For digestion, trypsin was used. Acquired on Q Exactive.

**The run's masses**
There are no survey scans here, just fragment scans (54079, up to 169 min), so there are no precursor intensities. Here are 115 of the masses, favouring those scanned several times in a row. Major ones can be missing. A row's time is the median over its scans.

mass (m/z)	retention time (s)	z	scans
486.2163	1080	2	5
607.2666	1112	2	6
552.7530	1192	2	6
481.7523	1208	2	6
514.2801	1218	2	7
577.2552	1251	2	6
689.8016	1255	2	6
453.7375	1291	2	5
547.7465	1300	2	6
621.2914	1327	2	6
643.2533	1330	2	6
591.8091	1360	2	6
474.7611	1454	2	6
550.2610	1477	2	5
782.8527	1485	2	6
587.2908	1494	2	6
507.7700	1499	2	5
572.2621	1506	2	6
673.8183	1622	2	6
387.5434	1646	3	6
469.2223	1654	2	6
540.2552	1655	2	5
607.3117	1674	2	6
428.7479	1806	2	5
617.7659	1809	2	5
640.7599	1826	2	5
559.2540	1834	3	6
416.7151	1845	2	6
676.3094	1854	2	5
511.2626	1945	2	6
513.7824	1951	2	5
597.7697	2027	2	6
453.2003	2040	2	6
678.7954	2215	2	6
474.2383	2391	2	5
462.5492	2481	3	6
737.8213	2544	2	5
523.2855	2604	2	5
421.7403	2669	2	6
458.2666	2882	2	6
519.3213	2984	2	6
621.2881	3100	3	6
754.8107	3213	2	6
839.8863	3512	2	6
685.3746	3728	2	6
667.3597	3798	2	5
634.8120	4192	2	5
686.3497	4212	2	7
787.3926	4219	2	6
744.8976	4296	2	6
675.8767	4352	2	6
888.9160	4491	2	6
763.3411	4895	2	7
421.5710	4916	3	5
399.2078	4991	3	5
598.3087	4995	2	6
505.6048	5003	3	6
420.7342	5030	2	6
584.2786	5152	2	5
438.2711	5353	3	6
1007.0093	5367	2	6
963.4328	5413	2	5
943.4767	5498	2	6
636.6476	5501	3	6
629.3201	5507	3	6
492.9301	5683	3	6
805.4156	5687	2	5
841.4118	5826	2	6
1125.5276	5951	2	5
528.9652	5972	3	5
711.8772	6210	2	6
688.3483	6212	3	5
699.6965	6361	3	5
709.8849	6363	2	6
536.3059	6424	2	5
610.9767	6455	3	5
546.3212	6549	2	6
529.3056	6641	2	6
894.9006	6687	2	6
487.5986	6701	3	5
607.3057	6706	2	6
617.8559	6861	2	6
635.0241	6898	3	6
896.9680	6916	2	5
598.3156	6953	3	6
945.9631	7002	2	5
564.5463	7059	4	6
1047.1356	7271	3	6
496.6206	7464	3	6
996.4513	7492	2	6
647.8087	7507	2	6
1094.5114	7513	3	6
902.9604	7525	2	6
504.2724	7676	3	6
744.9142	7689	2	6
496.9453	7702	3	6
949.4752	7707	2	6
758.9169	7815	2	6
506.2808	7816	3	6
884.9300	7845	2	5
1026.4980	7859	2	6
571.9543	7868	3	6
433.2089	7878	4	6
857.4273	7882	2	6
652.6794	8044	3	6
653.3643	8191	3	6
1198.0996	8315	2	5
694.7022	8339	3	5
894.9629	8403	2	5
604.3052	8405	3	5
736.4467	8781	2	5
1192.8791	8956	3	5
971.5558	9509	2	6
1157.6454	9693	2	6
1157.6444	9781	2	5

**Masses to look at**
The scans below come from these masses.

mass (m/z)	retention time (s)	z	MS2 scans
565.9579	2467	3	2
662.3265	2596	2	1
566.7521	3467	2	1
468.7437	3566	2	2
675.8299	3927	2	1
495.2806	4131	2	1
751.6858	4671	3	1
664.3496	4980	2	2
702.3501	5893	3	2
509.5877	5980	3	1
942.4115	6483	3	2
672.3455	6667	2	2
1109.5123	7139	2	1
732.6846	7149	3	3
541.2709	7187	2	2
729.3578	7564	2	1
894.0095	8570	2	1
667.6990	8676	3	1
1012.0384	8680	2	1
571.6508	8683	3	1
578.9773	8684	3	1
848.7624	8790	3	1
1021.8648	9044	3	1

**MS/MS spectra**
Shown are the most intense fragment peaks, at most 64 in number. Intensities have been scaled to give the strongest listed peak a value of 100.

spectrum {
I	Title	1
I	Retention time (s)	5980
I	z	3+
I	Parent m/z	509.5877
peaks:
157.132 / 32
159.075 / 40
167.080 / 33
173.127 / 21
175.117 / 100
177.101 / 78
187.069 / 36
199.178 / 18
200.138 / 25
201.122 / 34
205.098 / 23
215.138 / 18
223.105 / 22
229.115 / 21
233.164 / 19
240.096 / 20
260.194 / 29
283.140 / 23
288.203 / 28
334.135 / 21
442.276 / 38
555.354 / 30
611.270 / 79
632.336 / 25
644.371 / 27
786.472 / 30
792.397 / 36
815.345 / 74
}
Shortlist: not identified

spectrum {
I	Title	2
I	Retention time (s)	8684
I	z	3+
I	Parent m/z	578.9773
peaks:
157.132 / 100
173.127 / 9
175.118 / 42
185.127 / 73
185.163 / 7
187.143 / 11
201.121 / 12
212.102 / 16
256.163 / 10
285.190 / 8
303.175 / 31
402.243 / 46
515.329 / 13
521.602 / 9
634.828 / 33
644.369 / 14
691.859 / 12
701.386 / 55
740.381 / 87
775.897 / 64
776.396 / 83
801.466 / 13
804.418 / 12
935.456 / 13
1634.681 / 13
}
Shortlist: not identified

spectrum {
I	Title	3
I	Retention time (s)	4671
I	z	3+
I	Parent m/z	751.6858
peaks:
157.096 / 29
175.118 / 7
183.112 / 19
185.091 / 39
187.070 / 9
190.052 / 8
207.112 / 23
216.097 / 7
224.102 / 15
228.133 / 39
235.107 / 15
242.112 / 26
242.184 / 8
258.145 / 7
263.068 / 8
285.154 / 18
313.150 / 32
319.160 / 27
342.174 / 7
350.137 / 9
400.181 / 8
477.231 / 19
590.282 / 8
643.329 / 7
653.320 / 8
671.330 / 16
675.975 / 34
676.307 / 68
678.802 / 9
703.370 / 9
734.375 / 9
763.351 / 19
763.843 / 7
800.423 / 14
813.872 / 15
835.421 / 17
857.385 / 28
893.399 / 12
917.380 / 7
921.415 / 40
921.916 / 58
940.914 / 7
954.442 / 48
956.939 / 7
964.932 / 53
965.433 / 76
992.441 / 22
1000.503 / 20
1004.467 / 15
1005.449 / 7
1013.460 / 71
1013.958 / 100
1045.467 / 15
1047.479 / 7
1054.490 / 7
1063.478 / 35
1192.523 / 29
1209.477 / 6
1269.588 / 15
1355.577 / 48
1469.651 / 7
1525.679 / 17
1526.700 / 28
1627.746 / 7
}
Shortlist:
#1 GAVPSGASTGIYEAC[+57.0215]ELRDGDK, very high
Fragment ions: y19++ isotope 1013.96; y18++ isotope 965.43; y19++ 1013.46; y19+++ isotope 676.31; y17++ isotope 921.92; y18++ 964.93; y11 1355.58; y17++ 921.42; b3 228.13; y9 1063.48; y19+++ 675.98; internal-PSGA 313.15; y10 1192.52; y15++ 857.39; y3 319.16; internal-PSG 242.11; y8 992.44; y13++ 763.35; internal-IYEA 477.23; y13 1525.68; internal-PSG-H2O 224.10; y14++ 813.87; y19-H2O++ 1004.47; y9-H2O 1045.47; y6 703.37; internal-PSGAS 400.18; y5 590.28; y20-NH3++ 1054.49; internal-SGA 216.10

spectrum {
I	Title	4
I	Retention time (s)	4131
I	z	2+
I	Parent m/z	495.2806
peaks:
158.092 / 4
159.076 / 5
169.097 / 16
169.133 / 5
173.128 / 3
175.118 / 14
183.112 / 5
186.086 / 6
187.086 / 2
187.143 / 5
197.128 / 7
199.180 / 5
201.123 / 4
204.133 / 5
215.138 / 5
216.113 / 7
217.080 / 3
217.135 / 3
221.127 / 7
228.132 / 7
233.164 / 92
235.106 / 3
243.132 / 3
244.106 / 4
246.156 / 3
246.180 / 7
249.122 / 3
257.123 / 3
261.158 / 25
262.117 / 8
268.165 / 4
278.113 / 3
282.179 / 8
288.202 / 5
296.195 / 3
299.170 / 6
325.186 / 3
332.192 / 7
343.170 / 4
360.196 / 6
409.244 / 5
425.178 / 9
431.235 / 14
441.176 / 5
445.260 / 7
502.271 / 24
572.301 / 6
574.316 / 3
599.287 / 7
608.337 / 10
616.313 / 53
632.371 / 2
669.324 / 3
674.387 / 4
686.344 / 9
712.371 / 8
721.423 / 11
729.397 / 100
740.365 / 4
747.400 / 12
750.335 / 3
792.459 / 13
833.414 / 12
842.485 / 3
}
Shortlist:
#1 FILNAANAR, very high
Fragment ions: y7 729.40; a2 233.16; y6 616.31; b2 261.16; y5 502.27; y1 175.12; y4 431.24; y7-NH3 712.37; y6-NH3 599.29; internal-LN 228.13; internal-LNA 299.17; internal-NA 186.09; y3 360.20; y1-NH3 158.09; y3-NH3 343.17; y8 842.49; internal-NAA 257.12; y2 246.16

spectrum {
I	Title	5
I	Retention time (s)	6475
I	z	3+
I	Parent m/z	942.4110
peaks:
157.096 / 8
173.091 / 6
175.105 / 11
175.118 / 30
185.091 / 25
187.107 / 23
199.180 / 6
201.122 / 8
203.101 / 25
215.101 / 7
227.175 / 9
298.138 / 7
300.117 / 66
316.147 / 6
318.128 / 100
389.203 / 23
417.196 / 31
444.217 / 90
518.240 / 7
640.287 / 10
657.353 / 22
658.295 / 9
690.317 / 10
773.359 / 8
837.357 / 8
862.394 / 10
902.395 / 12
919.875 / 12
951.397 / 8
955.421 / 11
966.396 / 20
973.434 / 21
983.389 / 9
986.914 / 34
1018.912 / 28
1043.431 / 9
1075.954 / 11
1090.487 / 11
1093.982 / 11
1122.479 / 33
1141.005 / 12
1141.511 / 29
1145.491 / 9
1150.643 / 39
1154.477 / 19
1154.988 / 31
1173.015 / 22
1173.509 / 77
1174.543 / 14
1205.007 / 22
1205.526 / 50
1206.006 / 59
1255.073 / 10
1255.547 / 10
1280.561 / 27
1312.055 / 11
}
Shortlist:
#1 TTDVTGTIAQFTSDDGSTAEMVMPGDR and a sodium ion in place of a proton (+21.982 Da), position not fixed by the fragments, low
Fragment ions: b3 318.13; y4 444.22; b3-H2O 300.12; y22++ isotope 1154.99; b4 417.20; y1 175.12; y19++ 1018.91; b2 203.10; b2-H2O 185.09; a4 389.20; y23++ 1205.01; y22++ 1154.48; a2 175.11; y25++ 1312.06; y22-H2O++ 1145.49; b7-H2O 658.30; y18++ 983.39; b5 518.24; internal-TDV-H2O 298.14; internal-TDV 316.15

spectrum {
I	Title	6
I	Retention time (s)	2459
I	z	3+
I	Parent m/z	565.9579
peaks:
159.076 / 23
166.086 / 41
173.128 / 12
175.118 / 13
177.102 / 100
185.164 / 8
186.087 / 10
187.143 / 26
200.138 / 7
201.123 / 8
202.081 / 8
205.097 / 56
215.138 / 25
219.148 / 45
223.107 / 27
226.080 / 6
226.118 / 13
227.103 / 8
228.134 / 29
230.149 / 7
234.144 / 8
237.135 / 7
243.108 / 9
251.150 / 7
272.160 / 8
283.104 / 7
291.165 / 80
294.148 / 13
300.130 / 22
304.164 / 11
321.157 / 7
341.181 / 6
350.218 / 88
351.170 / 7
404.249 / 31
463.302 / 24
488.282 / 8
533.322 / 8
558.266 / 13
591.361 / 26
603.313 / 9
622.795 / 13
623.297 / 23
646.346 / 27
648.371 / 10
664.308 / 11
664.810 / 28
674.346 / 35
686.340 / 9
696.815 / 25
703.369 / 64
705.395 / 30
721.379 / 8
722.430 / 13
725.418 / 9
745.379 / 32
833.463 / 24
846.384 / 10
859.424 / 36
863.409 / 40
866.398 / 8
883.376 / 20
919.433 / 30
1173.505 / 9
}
Shortlist:
#1 ILHVQGGQC[+57.0215]GNQIGSK, very high
Fragment ions: internal-LHV 350.22; y3 291.17; y7 703.37; y8 863.41; y4 404.25; b7 705.40; y6 646.35; b5 591.36; b4 463.30; b8 833.46; internal-GNQ 300.13; y8-NH3 846.38; b6 648.37; internal-QGG 243.11; y7-NH3 686.34; y2 234.14

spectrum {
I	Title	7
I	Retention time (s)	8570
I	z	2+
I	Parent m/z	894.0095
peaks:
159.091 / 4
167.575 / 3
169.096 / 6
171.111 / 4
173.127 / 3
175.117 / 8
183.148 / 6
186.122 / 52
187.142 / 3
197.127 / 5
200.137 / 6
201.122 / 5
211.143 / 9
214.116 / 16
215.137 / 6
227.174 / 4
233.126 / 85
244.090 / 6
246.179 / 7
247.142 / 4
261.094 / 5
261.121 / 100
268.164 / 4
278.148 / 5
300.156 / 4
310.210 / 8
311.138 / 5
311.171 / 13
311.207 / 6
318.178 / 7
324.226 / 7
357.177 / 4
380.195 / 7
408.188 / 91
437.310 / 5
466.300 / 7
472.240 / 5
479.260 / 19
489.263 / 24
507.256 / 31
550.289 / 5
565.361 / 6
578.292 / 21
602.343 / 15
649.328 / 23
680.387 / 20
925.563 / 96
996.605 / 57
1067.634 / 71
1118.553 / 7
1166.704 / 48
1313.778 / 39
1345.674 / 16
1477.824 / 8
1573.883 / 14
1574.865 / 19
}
Shortlist:
#1 NVPYFVAAPLLIQDVK, very high
Fragment ions: internal-PY 261.12; y8 925.56; internal-PYF 408.19; internal-PY-CO 233.13; y10 1067.63; y9 996.61; a2 186.12; y11 1166.70; y12 1313.78; internal-VPYF 507.26; y4 489.26; internal-PYFVAA 649.33; internal-PYFVA 578.29; internal-PLLIQD 680.39; b2 214.12; y5 602.34; y14 1573.88; b3 311.17; internal-PL 211.14; y2 246.18; internal-PLL 324.23; internal-FVA 318.18; internal-AP 169.10; internal-PL-CO 183.15; internal-QD 244.09; internal-YF 311.14; internal-PLLI 437.31; internal-VP 197.13; y4-NH3 472.24; internal-IQD 357.18; internal-VA 171.11; internal-LL 227.17; internal-FV 247.14

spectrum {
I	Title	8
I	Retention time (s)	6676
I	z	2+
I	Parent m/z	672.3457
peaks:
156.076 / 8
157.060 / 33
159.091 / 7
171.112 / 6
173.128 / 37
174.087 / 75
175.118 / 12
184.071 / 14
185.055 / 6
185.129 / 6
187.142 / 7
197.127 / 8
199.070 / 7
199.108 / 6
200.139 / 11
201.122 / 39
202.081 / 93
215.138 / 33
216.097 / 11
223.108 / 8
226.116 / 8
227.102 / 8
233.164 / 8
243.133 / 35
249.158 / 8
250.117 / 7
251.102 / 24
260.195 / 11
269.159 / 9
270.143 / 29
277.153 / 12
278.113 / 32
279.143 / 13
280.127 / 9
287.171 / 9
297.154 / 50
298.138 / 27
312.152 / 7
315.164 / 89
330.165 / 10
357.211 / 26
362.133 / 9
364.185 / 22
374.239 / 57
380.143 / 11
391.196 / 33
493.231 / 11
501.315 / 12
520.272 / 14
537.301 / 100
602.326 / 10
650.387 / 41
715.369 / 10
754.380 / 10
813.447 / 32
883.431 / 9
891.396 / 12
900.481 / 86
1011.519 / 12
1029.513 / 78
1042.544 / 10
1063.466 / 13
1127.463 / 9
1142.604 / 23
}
Shortlist:
#1 NSIESYIYNIK, very high
Fragment ions: y4 537.30; b2 202.08; b3 315.16; y7 900.48; y8 1029.51; a2 174.09; y3 374.24; b3-H2O 297.15; y5 650.39; internal-SI 201.12; internal-SI-CO 173.13; internal-IE 243.13; internal-IE-CO 215.14; internal-IYN 391.20; y6 813.45; internal-YN 278.11; b3-NH3 298.14; y3-NH3 357.21; internal-SY 251.10; y9 1142.60; internal-SYI 364.19; y4-NH3 520.27; b2-H2O 184.07; y8-H2O 1011.52; internal-YI 277.15; internal-IESY 493.23; y2 260.20; internal-ESY 380.14; internal-SIE 330.17; internal-ESY-H2O 362.13; a3 287.17; internal-SY-CO 223.11; internal-YI-CO 249.16; internal-YN-CO 250.12; internal-SIE-H2O 312.15; b2-NH3 185.06

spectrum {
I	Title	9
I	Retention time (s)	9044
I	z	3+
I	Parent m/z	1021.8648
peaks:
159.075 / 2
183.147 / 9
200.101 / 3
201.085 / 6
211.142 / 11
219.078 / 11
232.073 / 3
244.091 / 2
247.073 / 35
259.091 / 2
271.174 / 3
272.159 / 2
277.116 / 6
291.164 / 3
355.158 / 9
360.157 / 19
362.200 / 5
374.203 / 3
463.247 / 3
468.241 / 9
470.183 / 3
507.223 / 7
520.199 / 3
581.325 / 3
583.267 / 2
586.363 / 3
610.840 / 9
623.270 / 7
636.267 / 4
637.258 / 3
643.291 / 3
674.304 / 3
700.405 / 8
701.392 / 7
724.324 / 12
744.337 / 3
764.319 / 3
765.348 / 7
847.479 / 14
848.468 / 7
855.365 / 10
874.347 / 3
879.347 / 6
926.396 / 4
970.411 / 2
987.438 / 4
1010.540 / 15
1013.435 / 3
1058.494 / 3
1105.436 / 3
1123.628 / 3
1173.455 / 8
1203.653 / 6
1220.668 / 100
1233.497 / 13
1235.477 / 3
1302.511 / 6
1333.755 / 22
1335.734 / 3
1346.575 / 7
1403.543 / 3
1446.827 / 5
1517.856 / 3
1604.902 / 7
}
Shortlist:
#1 DMIFEQDPEQILSAILPLYFNGQILR, very high
Fragment ions: y10 1220.67; b2 247.07; y11 1333.76; b3 360.16; y8 1010.54; y7 847.48; b10 1233.50; a2 219.08; internal-LP 211.14; internal-LP-CO 183.15; internal-PEQ 355.16; y10++ 610.84; internal-PEQI 468.24; y6 700.41; b4 507.22; y14 1604.90; b11 1346.58; b7 879.35; internal-FE 277.12; y10-NH3 1203.65; y12 1446.83; b5 636.27; y13 1517.86; internal-PLY 374.20; internal-EQDP 470.18; internal-PEQIL 581.33; y9 1123.63; b9 1105.44; y5 586.36; internal-FEQD 520.20; b6 764.32; y2-NH3 271.17; internal-LSA 272.16; internal-SA 159.08; internal-QD 244.09

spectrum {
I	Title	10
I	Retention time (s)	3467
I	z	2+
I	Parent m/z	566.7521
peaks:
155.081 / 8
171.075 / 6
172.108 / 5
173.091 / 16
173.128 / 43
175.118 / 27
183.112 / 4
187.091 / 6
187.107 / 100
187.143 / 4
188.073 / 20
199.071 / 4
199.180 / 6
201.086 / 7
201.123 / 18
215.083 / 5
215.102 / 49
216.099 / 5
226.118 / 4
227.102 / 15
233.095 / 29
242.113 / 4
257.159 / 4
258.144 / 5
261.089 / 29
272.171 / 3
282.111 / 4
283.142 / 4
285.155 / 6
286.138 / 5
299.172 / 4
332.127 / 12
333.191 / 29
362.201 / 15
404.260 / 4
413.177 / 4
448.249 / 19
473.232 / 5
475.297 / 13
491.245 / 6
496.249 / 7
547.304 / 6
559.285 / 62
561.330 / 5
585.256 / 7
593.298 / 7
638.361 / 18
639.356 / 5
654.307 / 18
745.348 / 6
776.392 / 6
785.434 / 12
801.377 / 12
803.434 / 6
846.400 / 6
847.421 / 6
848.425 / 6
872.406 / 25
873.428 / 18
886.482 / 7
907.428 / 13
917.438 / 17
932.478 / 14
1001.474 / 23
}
Shortlist:
#1 MEAFYESQK, very high
Fragment ions: b2 261.09; a2 233.10; y7 872.41; y5 654.31; y3 362.20; b3 332.13; y6 801.38; y4 491.25; y2-NH3 258.14; y4-H2O 473.23; y2-H2O 257.16

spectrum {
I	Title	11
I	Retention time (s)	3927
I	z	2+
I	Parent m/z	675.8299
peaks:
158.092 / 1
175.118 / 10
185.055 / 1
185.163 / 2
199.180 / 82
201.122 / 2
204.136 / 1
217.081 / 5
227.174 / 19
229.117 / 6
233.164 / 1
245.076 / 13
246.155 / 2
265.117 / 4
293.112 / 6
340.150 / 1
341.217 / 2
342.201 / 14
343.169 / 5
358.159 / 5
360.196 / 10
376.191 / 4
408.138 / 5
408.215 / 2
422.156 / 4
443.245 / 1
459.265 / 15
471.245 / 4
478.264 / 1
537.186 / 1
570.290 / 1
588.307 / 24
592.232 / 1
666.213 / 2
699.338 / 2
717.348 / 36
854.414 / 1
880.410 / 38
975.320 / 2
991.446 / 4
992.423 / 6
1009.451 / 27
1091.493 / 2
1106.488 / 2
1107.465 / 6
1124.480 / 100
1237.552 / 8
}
Shortlist: not identified

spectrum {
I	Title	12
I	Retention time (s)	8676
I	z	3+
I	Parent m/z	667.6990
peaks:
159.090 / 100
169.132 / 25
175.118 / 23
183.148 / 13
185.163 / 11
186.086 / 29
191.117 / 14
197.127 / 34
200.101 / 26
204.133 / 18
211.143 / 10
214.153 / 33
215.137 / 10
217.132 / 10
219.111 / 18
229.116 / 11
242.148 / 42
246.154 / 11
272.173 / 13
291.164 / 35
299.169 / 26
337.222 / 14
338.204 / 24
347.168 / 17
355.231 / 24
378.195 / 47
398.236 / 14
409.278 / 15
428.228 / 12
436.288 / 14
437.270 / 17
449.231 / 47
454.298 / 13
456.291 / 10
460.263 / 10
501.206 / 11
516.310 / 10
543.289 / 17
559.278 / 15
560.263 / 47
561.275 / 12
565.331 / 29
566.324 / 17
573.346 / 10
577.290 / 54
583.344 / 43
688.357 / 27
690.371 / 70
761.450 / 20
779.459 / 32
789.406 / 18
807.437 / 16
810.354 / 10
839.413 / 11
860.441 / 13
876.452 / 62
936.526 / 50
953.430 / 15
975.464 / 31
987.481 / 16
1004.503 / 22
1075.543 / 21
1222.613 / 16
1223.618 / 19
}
Shortlist:
#1 QILVEPVFAQWIQASSGK, very high
Fragment ions: Imm-W 159.09; y7 690.37; y8 876.45; y6 577.29; y5 449.23; y6-NH3 560.26; y4 378.20; b5 583.34; b2 242.15; y3 291.16; internal-PV 197.13; a2 214.15; b7 779.46; b5-H2O 565.33; internal-AQ 200.10; internal-PV-CO 169.13; b3 355.23; b3-NH3 338.20; y9 1004.50; y10 1075.54; b7-H2O 761.45; y11 isotope 1223.62; y2 204.13; internal-FA 219.11; internal-PVFAQ 543.29; internal-FAQ 347.17; b4-NH3 437.27; y9-NH3 987.48; y11 1222.61; y6-H2O 559.28; internal-FA-CO 191.12; b4-H2O 436.29; b3-H2O 337.22; b4 454.30; internal-QWI 428.23; internal-VE 229.12

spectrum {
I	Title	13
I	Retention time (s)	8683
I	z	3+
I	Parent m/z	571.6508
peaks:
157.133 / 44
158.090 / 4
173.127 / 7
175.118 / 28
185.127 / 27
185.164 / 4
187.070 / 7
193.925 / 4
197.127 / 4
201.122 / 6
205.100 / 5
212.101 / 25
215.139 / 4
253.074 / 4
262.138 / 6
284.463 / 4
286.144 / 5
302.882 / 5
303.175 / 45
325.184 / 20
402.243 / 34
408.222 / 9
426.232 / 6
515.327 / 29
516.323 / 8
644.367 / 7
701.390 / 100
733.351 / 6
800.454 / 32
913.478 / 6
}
Shortlist:
#1 AIAPNLTTMVGELVGAR, very high
Fragment ions: y7 701.39; y3 303.18; a2 157.13; y4 402.24; y8 800.45; y5 515.33; y1 175.12; b2 185.13; internal-PN 212.10; internal-PNL 325.18; internal-GE 187.07; y6 644.37; b9 913.48; internal-PNLT 426.23; internal-LT 215.14; internal-LT-H2O 197.13; y1-NH3 158.09

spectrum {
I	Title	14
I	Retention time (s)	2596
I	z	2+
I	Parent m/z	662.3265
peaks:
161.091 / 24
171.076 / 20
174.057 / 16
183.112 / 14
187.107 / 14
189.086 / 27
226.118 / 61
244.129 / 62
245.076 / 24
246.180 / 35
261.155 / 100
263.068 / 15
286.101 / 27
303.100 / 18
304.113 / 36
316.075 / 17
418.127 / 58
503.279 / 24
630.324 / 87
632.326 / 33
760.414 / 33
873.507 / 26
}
Shortlist: unknown

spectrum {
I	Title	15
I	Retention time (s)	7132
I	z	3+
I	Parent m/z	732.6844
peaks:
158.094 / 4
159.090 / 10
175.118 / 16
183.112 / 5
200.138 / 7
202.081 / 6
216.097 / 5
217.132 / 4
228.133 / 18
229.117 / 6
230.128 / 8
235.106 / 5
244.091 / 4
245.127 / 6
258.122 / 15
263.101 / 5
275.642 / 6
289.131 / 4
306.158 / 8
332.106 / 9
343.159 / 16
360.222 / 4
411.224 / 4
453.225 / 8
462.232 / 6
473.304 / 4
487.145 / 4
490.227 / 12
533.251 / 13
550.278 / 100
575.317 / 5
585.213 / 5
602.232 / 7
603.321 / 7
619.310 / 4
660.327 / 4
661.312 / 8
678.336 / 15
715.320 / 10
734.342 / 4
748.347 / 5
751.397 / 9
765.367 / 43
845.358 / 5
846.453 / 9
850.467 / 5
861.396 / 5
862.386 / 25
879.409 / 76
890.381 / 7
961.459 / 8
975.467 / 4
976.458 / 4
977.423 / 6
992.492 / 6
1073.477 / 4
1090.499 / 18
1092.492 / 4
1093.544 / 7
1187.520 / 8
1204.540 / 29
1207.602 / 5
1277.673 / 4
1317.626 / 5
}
Shortlist:
#1 GGLDFLKDDENINSQPFMR, very high
Fragment ions: y4 550.28; y7 879.41; y6 765.37; b11 1204.54; y7-NH3 862.39; b3 228.13; b10 1090.50; y1 175.12; b4 343.16; y5 678.34; y4-NH3 533.25; b5 490.23; b11-NH3 1187.52; y2 306.16; y5-NH3 661.31; b9 961.46; y3 453.23; a3 200.14; internal-PF 245.13; internal-LD 229.12; y8 992.49; a5 462.23; internal-NS 202.08; y4++ 275.64; b12 1317.63; y7-H2O 861.40; internal-DF-CO 235.11; y6-NH3 748.35; internal-SQ 216.10; internal-DF 263.10; y1-NH3 158.09; y2-NH3 289.13; internal-PF-CO 217.13; y8-NH3 975.47; internal-EN 244.09; b10-NH3 1073.48

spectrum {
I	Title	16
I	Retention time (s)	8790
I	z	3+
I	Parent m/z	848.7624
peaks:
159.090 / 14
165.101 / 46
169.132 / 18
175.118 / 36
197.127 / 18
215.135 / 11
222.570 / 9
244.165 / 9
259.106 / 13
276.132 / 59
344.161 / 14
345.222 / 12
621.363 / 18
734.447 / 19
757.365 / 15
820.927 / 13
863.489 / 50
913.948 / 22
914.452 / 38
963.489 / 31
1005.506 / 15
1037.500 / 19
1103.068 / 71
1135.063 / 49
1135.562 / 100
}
Shortlist:
#1 FQPVM[+15.9949]VGEPSVEETIEILYGLR, carrying a sodium ion in place of a proton (+21.982 Da) at an undetermined site, low
Fragment ions: y20++ isotope 1135.56; y20-CH4SO++ 1103.07; b2 276.13; y7 863.49; y20++ 1135.06; y16++ isotope 914.45; y1 175.12; y17++ 963.49; y16++ 913.95; y6 734.45; internal-PV 197.13; internal-PV-CO 169.13; y5 621.36; b7-H2O 757.37; internal-PVM[+15.9949] 344.16; y14++ 820.93; b2-NH3 259.11; y3 345.22; internal-TI 215.14

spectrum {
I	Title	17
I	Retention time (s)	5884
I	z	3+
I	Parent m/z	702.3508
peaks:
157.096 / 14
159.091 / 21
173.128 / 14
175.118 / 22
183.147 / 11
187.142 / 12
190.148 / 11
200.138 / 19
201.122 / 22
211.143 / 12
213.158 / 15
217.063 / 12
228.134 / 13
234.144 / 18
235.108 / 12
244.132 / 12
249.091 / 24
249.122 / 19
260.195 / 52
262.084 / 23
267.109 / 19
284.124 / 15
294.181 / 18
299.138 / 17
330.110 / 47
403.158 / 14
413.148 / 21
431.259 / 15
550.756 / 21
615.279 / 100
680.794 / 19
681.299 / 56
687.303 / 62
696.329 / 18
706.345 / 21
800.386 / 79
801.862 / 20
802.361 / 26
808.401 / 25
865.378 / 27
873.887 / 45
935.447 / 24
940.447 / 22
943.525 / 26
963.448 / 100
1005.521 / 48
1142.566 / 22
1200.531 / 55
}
Shortlist:
#1 TREGND[+14.0157]LYHEMIESGVIK, very low
#2 TRE[+14.0157]GNDLYHEMIESGVIK, very low
#3 TR[+14.0157]EGNDLYHEMIESGVIK, very low
The fragments leave the site open.
Fragment ions for the first candidate: b8 963.45; b10++ 615.28; b7 800.39; b6 687.30; y2 260.20; y9 1005.52; b15++ 873.89; b15-NH3++ 865.38; b13++ isotope 802.36; a8 935.45; b9++ 550.76; b13++ 801.86; internal-HE 267.11; b11++ 680.79; internal-VI 213.16; internal-GV 157.10

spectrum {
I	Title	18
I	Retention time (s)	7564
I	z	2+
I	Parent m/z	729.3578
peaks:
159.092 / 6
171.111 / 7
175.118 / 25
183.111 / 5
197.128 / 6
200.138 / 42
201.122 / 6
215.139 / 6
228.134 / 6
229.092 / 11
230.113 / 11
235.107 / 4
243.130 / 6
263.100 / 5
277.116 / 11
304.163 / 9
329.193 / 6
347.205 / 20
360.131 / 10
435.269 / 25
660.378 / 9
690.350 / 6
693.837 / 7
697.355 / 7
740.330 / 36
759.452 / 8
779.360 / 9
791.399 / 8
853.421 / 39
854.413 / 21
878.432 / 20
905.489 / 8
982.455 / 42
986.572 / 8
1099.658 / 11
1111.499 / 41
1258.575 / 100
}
Shortlist:
#1 AKFEELCSDLFR, very high
Fragment ions: y10 1258.58; y8 982.46; b2 200.14; y9 1111.50; y7 853.42; y6 740.33; y3 435.27; y1 175.12; b3 347.21; internal-FE 277.12; y11++ 693.84; b3-H2O 329.19; internal-EL 243.13; internal-EL-CO 215.14; b2-NH3 183.11

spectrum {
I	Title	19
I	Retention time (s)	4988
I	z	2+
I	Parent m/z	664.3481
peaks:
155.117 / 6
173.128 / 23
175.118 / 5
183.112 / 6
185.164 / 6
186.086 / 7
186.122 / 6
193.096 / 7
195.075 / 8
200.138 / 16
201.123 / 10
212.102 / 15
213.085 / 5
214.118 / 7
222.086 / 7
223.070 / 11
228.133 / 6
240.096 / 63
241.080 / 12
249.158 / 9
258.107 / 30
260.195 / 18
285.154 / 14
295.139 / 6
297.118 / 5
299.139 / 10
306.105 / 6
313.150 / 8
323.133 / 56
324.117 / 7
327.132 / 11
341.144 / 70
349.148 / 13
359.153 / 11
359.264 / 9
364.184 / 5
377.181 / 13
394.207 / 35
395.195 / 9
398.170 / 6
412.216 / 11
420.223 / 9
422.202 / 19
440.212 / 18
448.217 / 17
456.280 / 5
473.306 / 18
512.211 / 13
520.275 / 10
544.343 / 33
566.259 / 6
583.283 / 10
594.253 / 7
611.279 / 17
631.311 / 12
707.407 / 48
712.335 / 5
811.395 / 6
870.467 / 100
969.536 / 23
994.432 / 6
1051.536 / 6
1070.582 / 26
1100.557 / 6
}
Shortlist:
#1 EQTVYYANVLK, very high
Fragment ions: y7 870.47; b3-H2O 341.14; b2-H2O 240.10; y6 707.41; y5 544.34; b2 258.11; y9 1070.58; internal-TV-CO 173.13; y8 969.54; y2 260.20; b4-H2O 440.21; y4 473.31; internal-YANV 448.22; internal-ANV 285.15; internal-YAN 349.15; internal-YYAN 512.21; b2-NH3 241.08; internal-YY 327.13; b3 359.15; internal-TV 201.12; internal-YY-CO 299.14; y3 359.26; internal-NV 214.12; internal-AN 186.09; internal-TV-H2O 183.11; internal-NV-CO 186.12; internal-YYA 398.17; internal-TVY 364.18; y4-NH3 456.28

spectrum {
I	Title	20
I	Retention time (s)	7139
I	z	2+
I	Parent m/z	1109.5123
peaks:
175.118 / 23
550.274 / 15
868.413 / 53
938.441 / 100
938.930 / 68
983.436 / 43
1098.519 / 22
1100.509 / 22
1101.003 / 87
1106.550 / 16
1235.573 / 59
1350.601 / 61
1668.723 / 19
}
Shortlist:
#1 GGLDFLKDDENINSQPFMR + a sodium ion in place of a proton (+21.982 Da) (site open), low
Fragment ions: parent-NH3++ 1101.00; y11 1350.60; y10 1235.57; b8 868.41; b9 983.44; y1 175.12; parent-H2O++ 1100.51; b15 1668.72; y4 550.27

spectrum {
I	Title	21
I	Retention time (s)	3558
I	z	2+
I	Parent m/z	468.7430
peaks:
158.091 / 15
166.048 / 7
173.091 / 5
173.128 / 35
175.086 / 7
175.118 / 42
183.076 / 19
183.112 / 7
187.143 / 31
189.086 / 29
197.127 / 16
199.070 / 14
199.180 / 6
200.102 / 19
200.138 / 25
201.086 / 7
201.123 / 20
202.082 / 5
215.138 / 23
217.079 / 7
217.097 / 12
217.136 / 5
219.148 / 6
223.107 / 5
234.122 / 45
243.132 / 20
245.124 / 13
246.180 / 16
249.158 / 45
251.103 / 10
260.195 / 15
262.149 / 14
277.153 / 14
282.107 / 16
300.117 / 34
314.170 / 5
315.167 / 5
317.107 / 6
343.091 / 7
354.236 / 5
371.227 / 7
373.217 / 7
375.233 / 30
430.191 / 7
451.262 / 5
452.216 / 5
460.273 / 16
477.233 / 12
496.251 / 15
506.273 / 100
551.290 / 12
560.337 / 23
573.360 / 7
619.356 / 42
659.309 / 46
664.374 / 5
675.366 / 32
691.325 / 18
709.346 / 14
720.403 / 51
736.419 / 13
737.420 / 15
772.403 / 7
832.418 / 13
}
Shortlist: no confident match

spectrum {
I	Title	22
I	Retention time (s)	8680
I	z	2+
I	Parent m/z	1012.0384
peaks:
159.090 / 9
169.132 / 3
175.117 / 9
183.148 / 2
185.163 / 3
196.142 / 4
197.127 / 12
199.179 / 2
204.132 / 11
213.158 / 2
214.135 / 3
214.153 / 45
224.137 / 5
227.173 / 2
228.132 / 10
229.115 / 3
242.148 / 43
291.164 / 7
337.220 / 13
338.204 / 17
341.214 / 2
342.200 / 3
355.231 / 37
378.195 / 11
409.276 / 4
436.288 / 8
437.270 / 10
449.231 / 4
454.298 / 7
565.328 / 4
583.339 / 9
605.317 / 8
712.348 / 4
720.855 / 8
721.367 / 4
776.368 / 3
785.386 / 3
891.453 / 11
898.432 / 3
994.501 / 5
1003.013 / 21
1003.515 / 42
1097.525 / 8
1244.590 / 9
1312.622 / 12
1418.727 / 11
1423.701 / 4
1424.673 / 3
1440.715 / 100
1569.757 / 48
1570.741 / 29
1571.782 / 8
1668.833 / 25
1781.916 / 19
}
Shortlist: none found

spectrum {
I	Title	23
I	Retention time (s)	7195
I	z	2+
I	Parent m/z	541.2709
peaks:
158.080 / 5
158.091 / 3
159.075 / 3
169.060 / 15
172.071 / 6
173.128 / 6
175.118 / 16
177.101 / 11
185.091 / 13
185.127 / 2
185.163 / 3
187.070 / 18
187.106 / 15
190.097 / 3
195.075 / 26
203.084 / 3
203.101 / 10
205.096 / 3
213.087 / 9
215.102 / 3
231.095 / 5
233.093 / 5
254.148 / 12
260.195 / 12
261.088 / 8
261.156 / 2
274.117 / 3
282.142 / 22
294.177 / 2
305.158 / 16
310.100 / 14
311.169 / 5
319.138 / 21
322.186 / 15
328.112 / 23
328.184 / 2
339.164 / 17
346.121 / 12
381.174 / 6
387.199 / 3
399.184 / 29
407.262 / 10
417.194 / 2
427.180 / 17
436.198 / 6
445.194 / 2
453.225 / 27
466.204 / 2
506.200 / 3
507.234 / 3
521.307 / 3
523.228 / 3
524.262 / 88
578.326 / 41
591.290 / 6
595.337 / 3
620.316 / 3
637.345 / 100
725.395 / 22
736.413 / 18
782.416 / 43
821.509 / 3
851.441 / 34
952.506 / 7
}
Shortlist: unknown

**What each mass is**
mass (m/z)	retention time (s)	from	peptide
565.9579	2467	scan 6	ILHVQGGQC[+57.0215]GNQIGSK
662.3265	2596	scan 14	not assigned
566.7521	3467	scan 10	MEAFYESQK
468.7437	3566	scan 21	not assigned
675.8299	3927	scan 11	not assigned
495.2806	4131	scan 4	FILNAANAR
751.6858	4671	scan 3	GAVPSGASTGIYEAC[+57.0215]ELRDGDK
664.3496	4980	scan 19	EQTVYYANVLK
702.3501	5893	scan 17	TREGND[+14.0157]LYHEMIESGVIK (site uncertain)
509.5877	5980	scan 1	not assigned
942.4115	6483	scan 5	TTDVTGTIAQFTSDDGSTAEMVMPGDR, carrying a sodium ion in place of a proton (+21.982 Da) at an undetermined site (only a guess)
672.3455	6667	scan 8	NSIESYIYNIK
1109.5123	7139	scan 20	GGLDFLKDDENINSQPFMR with a sodium ion in place of a proton (+21.982 Da); the site is not settled (only a guess)
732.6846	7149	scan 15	GGLDFLKDDENINSQPFMR
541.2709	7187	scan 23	not assigned
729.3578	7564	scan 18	AKFEELCSDLFR
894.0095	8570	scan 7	NVPYFVAAPLLIQDVK
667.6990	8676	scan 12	QILVEPVFAQWIQASSGK
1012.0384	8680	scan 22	not assigned
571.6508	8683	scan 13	AIAPNLTTMVGELVGAR
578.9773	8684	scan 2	not assigned
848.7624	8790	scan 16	FQPVM[+15.9949]VGEPSVEETIEILYGLR with a sodium ion in place of a proton (+21.982 Da); the site is not settled (only a guess)
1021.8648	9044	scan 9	DMIFEQDPEQILSAILPLYFNGQILR